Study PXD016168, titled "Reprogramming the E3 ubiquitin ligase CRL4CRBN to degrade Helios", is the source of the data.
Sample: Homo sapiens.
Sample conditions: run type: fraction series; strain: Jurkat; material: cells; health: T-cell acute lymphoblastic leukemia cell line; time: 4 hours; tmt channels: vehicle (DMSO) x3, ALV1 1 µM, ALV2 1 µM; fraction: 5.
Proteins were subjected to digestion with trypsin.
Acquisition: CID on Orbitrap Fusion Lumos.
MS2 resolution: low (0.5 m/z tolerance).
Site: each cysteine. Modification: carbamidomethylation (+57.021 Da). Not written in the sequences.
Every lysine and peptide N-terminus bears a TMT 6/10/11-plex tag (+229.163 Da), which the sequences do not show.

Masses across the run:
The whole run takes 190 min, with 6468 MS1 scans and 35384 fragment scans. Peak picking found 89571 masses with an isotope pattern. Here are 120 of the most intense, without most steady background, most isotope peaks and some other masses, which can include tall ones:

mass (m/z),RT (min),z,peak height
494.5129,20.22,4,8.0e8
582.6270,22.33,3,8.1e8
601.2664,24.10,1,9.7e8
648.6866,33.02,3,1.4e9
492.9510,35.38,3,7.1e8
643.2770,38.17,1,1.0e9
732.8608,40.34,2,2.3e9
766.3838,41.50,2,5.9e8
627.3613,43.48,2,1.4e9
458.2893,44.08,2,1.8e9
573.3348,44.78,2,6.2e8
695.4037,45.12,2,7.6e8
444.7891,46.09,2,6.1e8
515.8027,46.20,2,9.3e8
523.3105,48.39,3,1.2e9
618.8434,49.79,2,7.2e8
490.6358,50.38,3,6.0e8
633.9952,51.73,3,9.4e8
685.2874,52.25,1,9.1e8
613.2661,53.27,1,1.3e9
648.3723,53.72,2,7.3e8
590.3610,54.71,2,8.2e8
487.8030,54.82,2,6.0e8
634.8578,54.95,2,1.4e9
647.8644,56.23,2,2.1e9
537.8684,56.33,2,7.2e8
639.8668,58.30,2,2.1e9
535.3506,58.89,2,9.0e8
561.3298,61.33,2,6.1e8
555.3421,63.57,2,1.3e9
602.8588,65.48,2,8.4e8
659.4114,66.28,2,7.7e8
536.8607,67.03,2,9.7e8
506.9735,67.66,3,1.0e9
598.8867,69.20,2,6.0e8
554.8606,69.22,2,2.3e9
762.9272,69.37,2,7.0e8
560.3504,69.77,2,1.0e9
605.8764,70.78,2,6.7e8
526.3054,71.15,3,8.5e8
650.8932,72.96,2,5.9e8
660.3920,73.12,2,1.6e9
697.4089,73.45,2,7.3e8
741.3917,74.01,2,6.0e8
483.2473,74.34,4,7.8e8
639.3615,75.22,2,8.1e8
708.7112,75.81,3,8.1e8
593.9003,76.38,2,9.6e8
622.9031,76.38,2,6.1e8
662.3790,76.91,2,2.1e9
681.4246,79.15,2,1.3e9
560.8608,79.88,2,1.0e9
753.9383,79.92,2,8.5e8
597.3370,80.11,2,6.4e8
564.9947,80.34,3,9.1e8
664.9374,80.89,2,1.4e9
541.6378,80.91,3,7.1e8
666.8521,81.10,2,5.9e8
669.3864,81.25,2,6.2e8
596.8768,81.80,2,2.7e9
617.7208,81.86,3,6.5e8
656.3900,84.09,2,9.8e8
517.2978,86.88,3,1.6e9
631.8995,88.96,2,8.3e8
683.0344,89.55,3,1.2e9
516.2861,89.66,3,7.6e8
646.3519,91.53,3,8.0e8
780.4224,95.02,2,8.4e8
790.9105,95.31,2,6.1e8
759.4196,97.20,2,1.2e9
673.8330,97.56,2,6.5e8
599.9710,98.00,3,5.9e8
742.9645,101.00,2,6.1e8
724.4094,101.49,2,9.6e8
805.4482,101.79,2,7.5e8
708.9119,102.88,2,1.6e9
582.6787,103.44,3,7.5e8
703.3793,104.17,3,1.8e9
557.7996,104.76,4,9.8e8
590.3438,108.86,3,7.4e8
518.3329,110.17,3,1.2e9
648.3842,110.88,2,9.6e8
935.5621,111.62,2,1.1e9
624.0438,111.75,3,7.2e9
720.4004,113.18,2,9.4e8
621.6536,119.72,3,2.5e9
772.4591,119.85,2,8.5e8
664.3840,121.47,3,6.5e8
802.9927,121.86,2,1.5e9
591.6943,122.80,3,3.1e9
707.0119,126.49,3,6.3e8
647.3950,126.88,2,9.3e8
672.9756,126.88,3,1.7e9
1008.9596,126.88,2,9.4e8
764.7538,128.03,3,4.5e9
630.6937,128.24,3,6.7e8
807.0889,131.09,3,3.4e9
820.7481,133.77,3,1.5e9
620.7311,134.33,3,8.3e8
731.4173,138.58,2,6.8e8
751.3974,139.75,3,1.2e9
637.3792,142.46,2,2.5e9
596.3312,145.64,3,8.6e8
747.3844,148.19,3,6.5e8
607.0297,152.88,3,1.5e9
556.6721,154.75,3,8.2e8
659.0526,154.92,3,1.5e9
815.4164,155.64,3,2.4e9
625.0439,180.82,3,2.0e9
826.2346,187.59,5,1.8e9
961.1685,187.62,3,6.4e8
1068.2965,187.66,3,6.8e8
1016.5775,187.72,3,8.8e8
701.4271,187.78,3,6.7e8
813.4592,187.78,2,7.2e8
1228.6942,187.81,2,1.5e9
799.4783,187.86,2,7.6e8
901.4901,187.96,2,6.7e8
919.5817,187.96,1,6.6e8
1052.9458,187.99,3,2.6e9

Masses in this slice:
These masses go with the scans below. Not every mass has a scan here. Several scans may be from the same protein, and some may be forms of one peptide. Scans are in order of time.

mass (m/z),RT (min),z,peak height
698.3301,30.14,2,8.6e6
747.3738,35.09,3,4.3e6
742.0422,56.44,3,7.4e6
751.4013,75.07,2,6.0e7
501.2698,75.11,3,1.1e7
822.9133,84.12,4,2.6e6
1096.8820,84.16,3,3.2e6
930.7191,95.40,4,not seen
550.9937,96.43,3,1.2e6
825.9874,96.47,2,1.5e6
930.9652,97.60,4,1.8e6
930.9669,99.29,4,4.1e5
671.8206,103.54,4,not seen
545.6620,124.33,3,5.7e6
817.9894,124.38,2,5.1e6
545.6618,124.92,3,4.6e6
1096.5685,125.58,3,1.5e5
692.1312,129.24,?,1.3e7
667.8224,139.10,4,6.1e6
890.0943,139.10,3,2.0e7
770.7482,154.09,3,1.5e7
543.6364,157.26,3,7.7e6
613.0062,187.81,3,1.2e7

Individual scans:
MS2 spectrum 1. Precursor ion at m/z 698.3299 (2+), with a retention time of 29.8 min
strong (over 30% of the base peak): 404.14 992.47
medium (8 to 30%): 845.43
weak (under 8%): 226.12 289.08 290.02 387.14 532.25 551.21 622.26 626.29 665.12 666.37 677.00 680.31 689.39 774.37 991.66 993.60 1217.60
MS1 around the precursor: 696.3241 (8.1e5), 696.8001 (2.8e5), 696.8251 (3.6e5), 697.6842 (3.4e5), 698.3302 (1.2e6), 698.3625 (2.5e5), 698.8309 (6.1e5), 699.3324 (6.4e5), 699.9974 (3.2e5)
Top hit: SNTGGQAFPQC, probability 99%
Protein: Elongation factor 2 (EEF2, P13639)
Ions assigned: 404.14 is y3; 551.21 is y4; 622.26 is y5; 532.25 is b3; 774.37 is b6; 845.43 is b7; 992.47 is b8; 1217.60 is b10; 289.08 is y2-H2O; 387.14 is y3-NH3; 689.39 is parent-H2O²⁺; 993.60 is b8+i

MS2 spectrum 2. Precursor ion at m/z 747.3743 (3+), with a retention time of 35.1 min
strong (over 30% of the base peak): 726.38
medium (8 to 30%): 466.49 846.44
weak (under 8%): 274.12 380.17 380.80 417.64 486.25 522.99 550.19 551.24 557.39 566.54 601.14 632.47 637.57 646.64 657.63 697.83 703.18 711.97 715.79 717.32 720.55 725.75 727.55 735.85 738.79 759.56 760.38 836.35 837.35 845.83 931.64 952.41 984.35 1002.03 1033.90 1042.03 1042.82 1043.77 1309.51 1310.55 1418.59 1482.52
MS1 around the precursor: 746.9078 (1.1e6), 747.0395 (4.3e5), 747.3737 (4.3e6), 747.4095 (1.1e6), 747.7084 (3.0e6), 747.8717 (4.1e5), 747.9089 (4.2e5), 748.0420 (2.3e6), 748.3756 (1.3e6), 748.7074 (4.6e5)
Top hit: KGDGDLSCINGDM[Oxidation]EVR, probability 99%
Protein: ATPase family AAA domain-containing protein 2B (ATAD2B, Q9ULI0)
Ions assigned: 550.19 is y4; 836.35 is y7; 380.17 is b3²⁺; 522.99 is b6²⁺; 566.54 is b7²⁺; 703.18 is b9²⁺; 760.38 is b10²⁺; 845.83 is b12²⁺; 984.35 is b14²⁺; 466.49 is b5²⁺ or y8-H2O²⁺

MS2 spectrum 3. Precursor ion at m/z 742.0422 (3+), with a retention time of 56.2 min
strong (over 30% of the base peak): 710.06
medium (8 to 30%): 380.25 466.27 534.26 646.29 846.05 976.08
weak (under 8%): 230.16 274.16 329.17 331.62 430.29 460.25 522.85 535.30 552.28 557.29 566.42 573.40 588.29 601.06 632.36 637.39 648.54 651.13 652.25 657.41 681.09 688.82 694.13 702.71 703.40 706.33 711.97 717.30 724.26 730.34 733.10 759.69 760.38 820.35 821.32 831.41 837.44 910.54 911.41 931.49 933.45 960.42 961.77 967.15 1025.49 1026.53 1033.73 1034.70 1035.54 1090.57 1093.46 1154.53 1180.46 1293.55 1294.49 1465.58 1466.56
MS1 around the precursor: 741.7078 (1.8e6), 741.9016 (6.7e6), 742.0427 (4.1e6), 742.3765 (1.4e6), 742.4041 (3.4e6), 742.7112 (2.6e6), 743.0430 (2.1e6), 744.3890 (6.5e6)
Against scan 2, this peptide measures about 16.00 Da lighter. Shared peaks include that scan's b3²⁺, b6²⁺, b7²⁺ and b12²⁺. Shifted by that mass, divided by the ion's charge: scan 2's b14²⁺ to 976.08, y4 to 534.26, y7 to 820.35.
Top hit: KGDGDLSCINGDMEVR, probability 99%
Protein: ATPase family AAA domain-containing protein 2B (ATAD2B, Q9ULI0)
Ions assigned: 274.16 is y2; 534.26 is y4; 706.33 is y6; 820.35 is y7; 933.45 is y8; 1093.46 is y9; 1180.46 is y10; 1293.55 is y11; 1465.58 is y13; 380.25 is b3²⁺; 931.49 is b5; 466.27 is b5²⁺; 522.85 is b6²⁺; 566.42 is b7²⁺; 646.29 is b8²⁺; 846.05 is b12²⁺; 911.41 is b13²⁺; 976.08 is b14²⁺; 1025.49 is b15²⁺; 637.39 is b8-H2O²⁺; 535.30 is y4+i; 821.32 is y7+i; 1294.49 is y11+i; 1466.56 is y13+i

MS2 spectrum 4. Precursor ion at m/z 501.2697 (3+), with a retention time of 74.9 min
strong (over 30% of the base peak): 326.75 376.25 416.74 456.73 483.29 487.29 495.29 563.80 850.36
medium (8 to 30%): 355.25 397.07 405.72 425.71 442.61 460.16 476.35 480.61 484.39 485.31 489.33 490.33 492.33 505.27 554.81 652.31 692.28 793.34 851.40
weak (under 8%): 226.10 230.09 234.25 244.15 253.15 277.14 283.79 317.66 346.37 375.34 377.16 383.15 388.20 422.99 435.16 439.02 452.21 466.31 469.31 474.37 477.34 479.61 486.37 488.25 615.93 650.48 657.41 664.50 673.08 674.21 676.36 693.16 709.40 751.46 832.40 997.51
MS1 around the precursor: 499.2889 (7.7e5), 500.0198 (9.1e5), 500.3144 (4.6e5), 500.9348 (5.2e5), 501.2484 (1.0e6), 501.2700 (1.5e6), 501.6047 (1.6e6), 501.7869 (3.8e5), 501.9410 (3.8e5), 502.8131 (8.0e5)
Top hit: GEFETGFEK, probability 99%
Protein: Eukaryotic peptide chain release factor GTP-binding subunit ERF3A (GSPT1, P15170) (or a close relative)
Ions assigned: 376.25 is y1; 505.27 is y2; 253.15 is y2²⁺; 652.31 is y3; 326.75 is y3²⁺; 709.40 is y4; 355.25 is y4²⁺; 405.72 is y5²⁺; 692.28 is b4; 793.34 is b5; 850.36 is b6; 425.71 is b6²⁺; 997.51 is b7; 563.80 is b8²⁺; 487.29 is y2-H2O; 832.40 is b6-H2O; 416.74 is b6-H2O²⁺; 554.81 is b8-H2O²⁺; 495.29 is parent-H2O³⁺; 377.16 is y1+i; 693.16 is b4+i; 851.40 is b6+i

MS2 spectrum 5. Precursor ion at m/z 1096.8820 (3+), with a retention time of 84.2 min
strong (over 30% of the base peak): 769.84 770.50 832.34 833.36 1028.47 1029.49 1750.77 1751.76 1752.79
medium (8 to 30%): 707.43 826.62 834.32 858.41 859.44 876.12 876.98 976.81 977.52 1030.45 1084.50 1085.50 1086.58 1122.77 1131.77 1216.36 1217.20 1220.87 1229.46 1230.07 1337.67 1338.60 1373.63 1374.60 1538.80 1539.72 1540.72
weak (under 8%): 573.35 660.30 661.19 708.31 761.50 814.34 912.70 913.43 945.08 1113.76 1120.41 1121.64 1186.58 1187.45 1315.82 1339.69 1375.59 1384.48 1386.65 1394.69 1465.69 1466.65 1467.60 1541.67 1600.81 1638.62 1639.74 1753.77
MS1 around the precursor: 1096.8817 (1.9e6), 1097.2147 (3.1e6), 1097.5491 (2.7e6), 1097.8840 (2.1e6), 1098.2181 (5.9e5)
Top hit: GQASSPTPEPGVGAGDLPGPTSAPVPSGSQSGGR, probability 90%
Protein: Mediator of DNA damage checkpoint protein 1 (MDC1, Q14676)
Ions assigned: 832.34 is y9; 1028.47 is y11; 1186.58 is y13; 1538.80 is y17; 769.84 is y17²⁺; 826.62 is y18²⁺; 912.70 is y20²⁺; 976.81 is y22²⁺; 1216.36 is y27²⁺; 573.35 is b4; 660.30 is b5; 858.41 is b7; 1084.50 is b9; 1337.67 is b12; 1394.69 is b13; 1465.69 is b14; 1750.77 is b17; 876.12 is b17²⁺; 1229.46 is b25²⁺; 814.34 is y9-H2O; 913.43 is y10-H2O; 833.36 is y9+i; 859.44 is b7+i; 1029.49 is y11+i

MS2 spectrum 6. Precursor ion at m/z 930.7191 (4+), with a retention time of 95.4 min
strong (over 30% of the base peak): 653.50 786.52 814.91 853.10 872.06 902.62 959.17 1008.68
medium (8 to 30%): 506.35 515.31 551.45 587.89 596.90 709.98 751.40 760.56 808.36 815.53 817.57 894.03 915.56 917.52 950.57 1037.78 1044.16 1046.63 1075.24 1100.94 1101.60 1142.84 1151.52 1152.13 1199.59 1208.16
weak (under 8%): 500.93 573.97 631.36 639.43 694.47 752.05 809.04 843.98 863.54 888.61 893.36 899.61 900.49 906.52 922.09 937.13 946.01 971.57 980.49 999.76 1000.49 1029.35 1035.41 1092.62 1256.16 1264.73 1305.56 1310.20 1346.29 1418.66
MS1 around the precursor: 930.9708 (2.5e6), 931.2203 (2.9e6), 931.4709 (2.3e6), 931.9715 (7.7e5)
Top hit: QICCHTYLLTNAVSSNGPSGNDTPEELRK, probability 98%
Protein: Helicase-like transcription factor (HLTF, Q14527)
Ions assigned: 1000.49 is y6; 500.93 is y6²⁺; 1101.60 is y7; 551.45 is y7²⁺; 694.47 is y10²⁺; 786.52 is y12²⁺; 814.91 is y13²⁺; 872.06 is y14²⁺; 915.56 is y15²⁺; 959.17 is y16²⁺; 1008.68 is y17²⁺; 1044.16 is y18²⁺; 1100.94 is y19²⁺; 1151.52 is y20²⁺; 1208.16 is y21²⁺; 1264.73 is y22²⁺; 1346.29 is y23²⁺; 631.36 is b3; 1029.35 is b6; 596.90 is b7²⁺; 1305.56 is b8; 653.50 is b8²⁺; 1418.66 is b9; 709.98 is b9²⁺; 760.56 is b10²⁺; 817.57 is b11²⁺; 853.10 is b12²⁺; 902.62 is b13²⁺; 946.01 is b14²⁺; 1046.63 is b16²⁺; 1075.24 is b17²⁺; 1310.20 is b22²⁺; 980.49 is b15-H2O²⁺; 1037.78 is b16-H2O²⁺; 515.31 is b6²⁺ or y2-NH3

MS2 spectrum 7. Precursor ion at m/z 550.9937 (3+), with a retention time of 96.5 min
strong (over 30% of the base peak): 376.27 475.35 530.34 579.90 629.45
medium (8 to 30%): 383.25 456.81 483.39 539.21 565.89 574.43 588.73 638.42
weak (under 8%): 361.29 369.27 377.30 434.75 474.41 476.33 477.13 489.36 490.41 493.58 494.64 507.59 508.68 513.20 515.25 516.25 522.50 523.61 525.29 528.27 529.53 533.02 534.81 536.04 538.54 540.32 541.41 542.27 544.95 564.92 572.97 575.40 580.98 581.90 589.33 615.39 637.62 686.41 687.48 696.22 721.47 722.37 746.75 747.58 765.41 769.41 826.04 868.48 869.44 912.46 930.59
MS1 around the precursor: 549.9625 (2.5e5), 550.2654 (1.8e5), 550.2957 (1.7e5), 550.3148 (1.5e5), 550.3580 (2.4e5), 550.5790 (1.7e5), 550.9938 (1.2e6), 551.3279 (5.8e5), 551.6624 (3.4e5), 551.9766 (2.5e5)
Top hit: QVAGTPM[Oxidation]FVVK, probability 99%
Protein: Elongation factor 2 (EEF2, P13639)
Ions assigned: 376.27 is y1; 475.35 is y2; 574.43 is y3; 721.47 is y4; 361.29 is y4²⁺; 868.48 is y5; 434.75 is y5²⁺; 483.39 is y6²⁺; 528.27 is b3; 686.41 is b5; 539.21 is b8²⁺; 588.73 is b9²⁺; 383.25 is b6-H2O²⁺; 912.46 is b7-H2O; 456.81 is b7-H2O²⁺; 530.34 is b8-H2O²⁺; 579.90 is b9-H2O²⁺; 629.45 is b10-H2O²⁺; 638.42 is b10²⁺ or y10-H2O²⁺; 377.30 is y1+i; 476.33 is y2+i; 575.40 is y3+i; 687.48 is b5+i; 722.37 is y4+i; 869.44 is y5+i

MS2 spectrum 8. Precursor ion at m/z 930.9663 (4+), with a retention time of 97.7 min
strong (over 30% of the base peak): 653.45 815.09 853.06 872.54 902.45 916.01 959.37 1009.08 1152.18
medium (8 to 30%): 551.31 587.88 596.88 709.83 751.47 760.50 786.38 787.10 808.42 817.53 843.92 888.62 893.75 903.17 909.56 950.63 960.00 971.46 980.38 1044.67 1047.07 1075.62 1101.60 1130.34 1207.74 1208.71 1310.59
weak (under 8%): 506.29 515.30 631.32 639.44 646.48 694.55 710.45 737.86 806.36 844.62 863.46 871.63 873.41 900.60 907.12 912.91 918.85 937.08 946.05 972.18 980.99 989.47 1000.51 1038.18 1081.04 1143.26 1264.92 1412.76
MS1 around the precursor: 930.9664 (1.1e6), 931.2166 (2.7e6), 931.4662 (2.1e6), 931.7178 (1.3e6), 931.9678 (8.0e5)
Relative to scan 6, this peptide measures about 0.99 Da heavier. Recurring here: that scan's y7²⁺, y10²⁺, y12²⁺, y13²⁺, y14²⁺, y15²⁺, y16²⁺ and y17²⁺.
Top hit: QICCHTYLLTNAVSSN[Deamidated]GPSGNDTPEELRK, probability 98%
Protein: Helicase-like transcription factor (HLTF, Q14527)
Ions assigned: 551.31 is y7²⁺; 694.55 is y10²⁺; 737.86 is y11²⁺; 786.38 is y12²⁺; 815.09 is y13²⁺; 872.54 is y14²⁺; 916.01 is y15²⁺; 959.37 is y16²⁺; 1009.08 is y17²⁺; 1044.67 is y18²⁺; 1152.18 is y20²⁺; 1208.71 is y21²⁺; 631.32 is b3; 596.88 is b7²⁺; 653.45 is b8²⁺; 709.83 is b9²⁺; 760.50 is b10²⁺; 817.53 is b11²⁺; 853.06 is b12²⁺; 902.45 is b13²⁺; 946.05 is b14²⁺; 989.47 is b15²⁺; 1047.07 is b16²⁺; 1075.62 is b17²⁺; 1310.59 is b22²⁺; 863.46 is y14-H2O²⁺; 907.12 is y15-H2O²⁺; 950.63 is y16-H2O²⁺; 937.08 is b14-H2O²⁺; 1038.18 is b16-H2O²⁺; 843.92 is y22³⁺ or b12-H2O²⁺; 1101.60 is y7 or y19²⁺

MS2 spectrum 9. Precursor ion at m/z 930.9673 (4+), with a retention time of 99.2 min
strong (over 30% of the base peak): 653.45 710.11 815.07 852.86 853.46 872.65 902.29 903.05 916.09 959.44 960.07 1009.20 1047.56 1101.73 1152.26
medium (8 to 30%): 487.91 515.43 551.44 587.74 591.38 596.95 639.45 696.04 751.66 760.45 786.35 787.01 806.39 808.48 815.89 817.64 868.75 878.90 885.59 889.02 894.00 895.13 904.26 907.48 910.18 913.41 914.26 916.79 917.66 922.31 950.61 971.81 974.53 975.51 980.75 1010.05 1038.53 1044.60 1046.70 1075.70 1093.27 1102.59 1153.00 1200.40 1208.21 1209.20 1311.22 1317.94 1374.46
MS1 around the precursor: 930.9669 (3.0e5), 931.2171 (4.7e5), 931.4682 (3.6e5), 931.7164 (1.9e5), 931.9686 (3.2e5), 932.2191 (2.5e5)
Same precursor as scan 8, but 2 min later. Shared peaks include that scan's y7²⁺, y13²⁺, y14²⁺, y15²⁺, y16²⁺, y17²⁺, y18²⁺ and y20²⁺.
Top hit: QICCHTYLLTNAVSSN[Deamidated]GPSGNDTPEELRK, probability 95%
Protein: Helicase-like transcription factor (HLTF, Q14527)
Ions assigned: 551.44 is y7²⁺; 815.07 is y13²⁺; 872.65 is y14²⁺; 916.09 is y15²⁺; 959.44 is y16²⁺; 1009.20 is y17²⁺; 1044.60 is y18²⁺; 1152.26 is y20²⁺; 596.95 is b7²⁺; 653.45 is b8²⁺; 710.11 is b9²⁺; 760.45 is b10²⁺; 817.64 is b11²⁺; 852.86 is b12²⁺; 1075.70 is b17²⁺; 885.59 is y5-H2O; 515.43 is b6²⁺ or y2-NH3; 1101.73 is y7 or y19²⁺

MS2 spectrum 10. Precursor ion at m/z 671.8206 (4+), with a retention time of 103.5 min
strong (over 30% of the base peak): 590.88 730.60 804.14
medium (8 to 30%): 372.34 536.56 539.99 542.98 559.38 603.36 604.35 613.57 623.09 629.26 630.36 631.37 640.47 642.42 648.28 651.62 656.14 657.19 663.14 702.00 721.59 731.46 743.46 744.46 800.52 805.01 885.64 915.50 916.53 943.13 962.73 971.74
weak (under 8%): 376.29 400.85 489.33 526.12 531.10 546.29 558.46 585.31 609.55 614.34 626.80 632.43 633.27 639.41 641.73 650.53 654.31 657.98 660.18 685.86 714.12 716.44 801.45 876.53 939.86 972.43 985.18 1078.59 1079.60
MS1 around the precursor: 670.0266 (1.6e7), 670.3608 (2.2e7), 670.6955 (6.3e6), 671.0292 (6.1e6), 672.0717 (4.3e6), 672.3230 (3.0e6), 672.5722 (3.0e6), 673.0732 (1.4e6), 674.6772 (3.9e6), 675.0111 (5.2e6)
Top hit: VVMALGDYM[Oxidation]GASCHACIGGTNVR, probability 99%
Protein: Eukaryotic initiation factor 4A-I (EIF4A1, P60842)
Ions assigned: 489.33 is y4; 546.29 is y5; 603.36 is y6; 716.44 is y7; 542.98 is y10²⁺; 702.00 is y13²⁺; 730.60 is y14²⁺; 804.14 is y15²⁺; 536.56 is y15³⁺; 885.64 is y16²⁺; 590.88 is y16³⁺; 943.13 is y17²⁺; 629.26 is y17³⁺; 971.74 is y18²⁺; 559.38 is b3; 630.36 is b4; 743.46 is b5; 800.52 is b6; 915.50 is b7; 1078.59 is b8; 985.18 is b16²⁺; 585.31 is y6-H2O; 623.09 is y11²⁺ or y17-H2O³⁺; 631.37 is b4+i; 744.46 is b5+i; 801.45 is b6+i; 916.53 is b7+i

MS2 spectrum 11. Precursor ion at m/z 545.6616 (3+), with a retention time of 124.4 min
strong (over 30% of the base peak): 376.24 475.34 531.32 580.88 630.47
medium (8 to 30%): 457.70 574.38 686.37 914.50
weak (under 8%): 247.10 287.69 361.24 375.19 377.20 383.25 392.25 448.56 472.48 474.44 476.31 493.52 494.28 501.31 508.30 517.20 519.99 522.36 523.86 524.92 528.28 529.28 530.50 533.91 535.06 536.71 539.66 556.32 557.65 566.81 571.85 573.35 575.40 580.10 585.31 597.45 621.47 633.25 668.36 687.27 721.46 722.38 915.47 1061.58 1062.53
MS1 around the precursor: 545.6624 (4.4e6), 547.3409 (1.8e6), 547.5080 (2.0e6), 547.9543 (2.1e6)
Relative to scan 7, this peptide measures about 16.00 Da lighter. The peaks in common include that scan's b5, y1, y2, y3, y4 and y4²⁺. Moved by the same mass, divided by the ion's charge: that scan's b8²⁺ to 531.32, b9²⁺ to 580.88.
Top hit: QVAGTPMFVVK, probability 99%
Protein: Elongation factor 2 (EEF2, P13639)
Ions assigned: 376.24 is y1; 475.34 is y2; 574.38 is y3; 721.46 is y4; 361.24 is y4²⁺; 686.37 is b5; 392.25 is b6²⁺; 914.50 is b7; 457.70 is b7²⁺; 1061.58 is b8; 531.32 is b8²⁺; 580.88 is b9²⁺; 630.47 is b10²⁺; 383.25 is b6-H2O²⁺; 522.36 is b8-H2O²⁺; 571.85 is b9-H2O²⁺; 621.47 is b10-H2O²⁺; 377.20 is y1+i; 476.31 is y2+i; 575.40 is y3+i; 687.27 is b5+i; 722.38 is y4+i; 915.47 is b7+i; 1062.53 is b8+i

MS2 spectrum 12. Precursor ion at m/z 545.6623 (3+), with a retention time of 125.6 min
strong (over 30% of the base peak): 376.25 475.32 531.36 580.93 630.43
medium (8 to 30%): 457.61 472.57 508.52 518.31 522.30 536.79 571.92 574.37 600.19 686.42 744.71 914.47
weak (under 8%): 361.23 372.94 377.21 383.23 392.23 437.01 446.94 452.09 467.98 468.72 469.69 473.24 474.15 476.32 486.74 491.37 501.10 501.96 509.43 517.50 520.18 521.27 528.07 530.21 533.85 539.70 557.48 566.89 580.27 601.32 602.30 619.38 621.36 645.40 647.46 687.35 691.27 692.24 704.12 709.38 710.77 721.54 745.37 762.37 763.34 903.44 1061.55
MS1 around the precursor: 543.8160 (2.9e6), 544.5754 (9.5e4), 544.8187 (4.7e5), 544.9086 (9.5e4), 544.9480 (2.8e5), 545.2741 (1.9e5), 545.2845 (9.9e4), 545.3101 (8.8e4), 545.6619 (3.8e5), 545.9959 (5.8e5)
Same precursor as scan 11. Recurring here: scan 11's b8, b8²⁺, b9²⁺, b10²⁺, y1, y2, y3 and y4.
Top hit: QVAGTPMFVVK, probability 99%
Protein: Elongation factor 2 (EEF2, P13639)
Ions assigned: 376.25 is y1; 475.32 is y2; 574.37 is y3; 721.54 is y4; 686.42 is b5; 392.23 is b6²⁺; 914.47 is b7; 457.61 is b7²⁺; 1061.55 is b8; 531.36 is b8²⁺; 580.93 is b9²⁺; 630.43 is b10²⁺; 522.30 is b8-H2O²⁺; 571.92 is b9-H2O²⁺; 377.21 is y1+i; 476.32 is y2+i; 687.35 is b5+i

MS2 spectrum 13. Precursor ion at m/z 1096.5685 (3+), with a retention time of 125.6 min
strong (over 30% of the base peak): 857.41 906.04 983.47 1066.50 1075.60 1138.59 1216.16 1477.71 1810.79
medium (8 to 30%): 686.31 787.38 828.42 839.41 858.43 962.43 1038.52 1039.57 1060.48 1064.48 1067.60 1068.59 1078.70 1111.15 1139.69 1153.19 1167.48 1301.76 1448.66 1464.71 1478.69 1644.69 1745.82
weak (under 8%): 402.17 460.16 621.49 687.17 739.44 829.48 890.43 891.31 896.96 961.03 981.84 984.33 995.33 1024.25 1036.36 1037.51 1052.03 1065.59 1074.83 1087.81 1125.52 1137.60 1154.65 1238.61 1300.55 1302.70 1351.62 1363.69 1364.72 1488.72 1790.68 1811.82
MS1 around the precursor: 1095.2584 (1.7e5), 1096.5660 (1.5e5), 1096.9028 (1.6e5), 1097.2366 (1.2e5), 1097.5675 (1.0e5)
Top hit: NPESTVPIAPELPPSTSTEQPVTPEPTSR, probability 90%
Protein: Mediator of DNA damage checkpoint protein 1 (MDC1, Q14676)
Ions assigned: 460.16 is y4; 686.31 is y6; 787.38 is y7; 983.47 is y9; 1810.79 is y17; 906.04 is y17²⁺; 962.43 is y18²⁺; 1075.60 is y20²⁺; 1111.15 is y21²⁺; 1167.48 is y22²⁺; 1216.16 is y23²⁺; 1138.59 is b9; 1364.72 is b11; 1477.71 is b12; 1153.19 is b20²⁺; 1301.76 is b23²⁺; 896.96 is y17-H2O²⁺; 1066.50 is y20-H2O²⁺; 839.41 is b6-H2O; 857.41 is b6 or y16²⁺; 687.17 is y6+i; 984.33 is y9+i; 1139.69 is b9+i; 1478.69 is b12+i; 1811.82 is y17+i

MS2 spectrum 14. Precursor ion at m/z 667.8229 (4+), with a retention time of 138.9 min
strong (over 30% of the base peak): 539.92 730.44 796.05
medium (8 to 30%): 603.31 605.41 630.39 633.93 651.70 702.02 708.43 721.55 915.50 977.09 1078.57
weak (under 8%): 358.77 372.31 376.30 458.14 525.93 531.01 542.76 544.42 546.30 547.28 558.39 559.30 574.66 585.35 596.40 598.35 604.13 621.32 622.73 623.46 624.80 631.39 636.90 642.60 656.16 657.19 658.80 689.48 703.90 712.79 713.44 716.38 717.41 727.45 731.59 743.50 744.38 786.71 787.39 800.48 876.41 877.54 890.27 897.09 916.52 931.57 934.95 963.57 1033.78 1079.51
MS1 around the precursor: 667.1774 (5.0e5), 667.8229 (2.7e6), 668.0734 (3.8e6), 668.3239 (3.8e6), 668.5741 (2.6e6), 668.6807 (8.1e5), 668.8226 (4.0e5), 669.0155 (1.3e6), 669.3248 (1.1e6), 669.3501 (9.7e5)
Compared with scan 10, this peptide measures about 15.99 Da lighter. Recurring here: that scan's b6, b7, b8, y5, y6, y7, y13²⁺ and y14²⁺. Shifted by that mass, divided by the ion's charge: scan 10's b16²⁺ to 977.09, y15²⁺ to 796.05, y16²⁺ to 877.54, y17²⁺ to 934.95, y18²⁺ to 963.57.
Top hit: VVMALGDYMGASCHACIGGTNVR, probability 99%
Protein: Eukaryotic initiation factor 4A-I (EIF4A1, P60842)
Ions assigned: 546.30 is y5; 603.31 is y6; 716.38 is y7; 876.41 is y8; 622.73 is y11²⁺; 702.02 is y13²⁺; 730.44 is y14²⁺; 796.05 is y15²⁺; 877.54 is y16²⁺; 934.95 is y17²⁺; 963.57 is y18²⁺; 630.39 is b4; 743.50 is b5; 800.48 is b6; 915.50 is b7; 1078.57 is b8; 539.92 is b8²⁺; 605.41 is b9²⁺; 633.93 is b10²⁺; 897.09 is b15²⁺; 977.09 is b16²⁺; 721.55 is y14-H2O²⁺; 547.28 is y5+i; 604.13 is y6+i; 631.39 is b4+i; 717.41 is y7+i; 744.38 is b5+i; 916.52 is b7+i; 1079.51 is b8+i

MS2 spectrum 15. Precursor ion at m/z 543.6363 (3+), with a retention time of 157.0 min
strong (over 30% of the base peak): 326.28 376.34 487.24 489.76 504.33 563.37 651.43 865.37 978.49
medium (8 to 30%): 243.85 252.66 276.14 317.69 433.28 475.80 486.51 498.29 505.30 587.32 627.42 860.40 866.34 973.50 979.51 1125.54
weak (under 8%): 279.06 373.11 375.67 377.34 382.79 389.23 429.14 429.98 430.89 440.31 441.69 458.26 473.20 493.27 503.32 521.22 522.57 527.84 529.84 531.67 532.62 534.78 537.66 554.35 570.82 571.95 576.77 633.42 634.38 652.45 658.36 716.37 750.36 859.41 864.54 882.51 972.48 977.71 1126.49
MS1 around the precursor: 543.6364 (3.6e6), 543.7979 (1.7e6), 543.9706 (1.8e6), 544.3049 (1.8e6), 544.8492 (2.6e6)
Top hit: DQ[Deamidated]IYDIFQK, probability 90%
Protein: Eukaryotic initiation factor 4A-I (EIF4A1, P60842)
Ions assigned: 376.34 is y1; 504.33 is y2; 252.66 is y2²⁺; 651.43 is y3; 326.28 is y3²⁺; 382.79 is y4²⁺; 440.31 is y5²⁺; 587.32 is b3; 750.36 is b4; 375.67 is b4²⁺; 865.37 is b5; 433.28 is b5²⁺; 978.49 is b6; 489.76 is b6²⁺; 1125.54 is b7; 563.37 is b7²⁺; 627.42 is b8²⁺; 633.42 is y3-H2O; 554.35 is b7-H2O²⁺; 377.34 is y1+i; 505.30 is y2+i; 652.45 is y3+i; 866.34 is b5+i; 979.51 is b6+i; 1126.49 is b7+i

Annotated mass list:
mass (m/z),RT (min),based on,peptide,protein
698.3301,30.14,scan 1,SNTGGQAFPQC,EEF2
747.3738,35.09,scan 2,KGDGDLSCINGDM[Oxidation]EVR,ATAD2B
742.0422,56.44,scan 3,KGDGDLSCINGDMEVR,ATAD2B
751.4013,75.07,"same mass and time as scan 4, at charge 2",GEFETGFEK,GSPT1 (or a close relative)
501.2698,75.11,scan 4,GEFETGFEK,GSPT1 (or a close relative)
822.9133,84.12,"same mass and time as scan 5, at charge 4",GQASSPTPEPGVGAGDLPGPTSAPVPSGSQSGGR,MDC1
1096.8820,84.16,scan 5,GQASSPTPEPGVGAGDLPGPTSAPVPSGSQSGGR,MDC1
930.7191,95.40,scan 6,QICCHTYLLTNAVSSNGPSGNDTPEELRK,HLTF
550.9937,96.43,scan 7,QVAGTPM[Oxidation]FVVK,EEF2
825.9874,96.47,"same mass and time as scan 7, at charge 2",QVAGTPM[Oxidation]FVVK,EEF2
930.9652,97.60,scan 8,QICCHTYLLTNAVSSN[Deamidated]GPSGNDTPEELRK,HLTF
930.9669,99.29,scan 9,QICCHTYLLTNAVSSN[Deamidated]GPSGNDTPEELRK,HLTF
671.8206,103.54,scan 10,VVMALGDYM[Oxidation]GASCHACIGGTNVR,EIF4A1
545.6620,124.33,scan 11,QVAGTPMFVVK,EEF2
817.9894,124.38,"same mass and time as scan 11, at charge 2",QVAGTPMFVVK,EEF2
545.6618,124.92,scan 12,QVAGTPMFVVK,EEF2
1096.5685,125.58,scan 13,NPESTVPIAPELPPSTSTEQPVTPEPTSR,MDC1
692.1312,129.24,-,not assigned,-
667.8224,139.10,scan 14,VVMALGDYMGASCHACIGGTNVR,EIF4A1
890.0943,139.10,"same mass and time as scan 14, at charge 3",VVMALGDYMGASCHACIGGTNVR,EIF4A1
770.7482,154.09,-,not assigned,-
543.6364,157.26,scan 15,DQ[Deamidated]IYDIFQK,EIF4A1
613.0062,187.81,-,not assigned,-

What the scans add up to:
- Scans 1, 7, 11 and 12: 2 peptides of Elongation factor 2 (EEF2, P13639). These scans cover residues 775-785 and 802-812 of its 858 residues.
- Scans 5 and 13: 2 peptides of Mediator of DNA damage checkpoint protein 1 (MDC1, Q14676). These scans cover residues 960-993 and 1362-1390 of its 2089 residues.
- Scans 10, 14 and 15: 2 peptides of Eukaryotic initiation factor 4A-I (EIF4A1, P60842). These scans cover residues 119-141 and 194-202 of its 406 residues.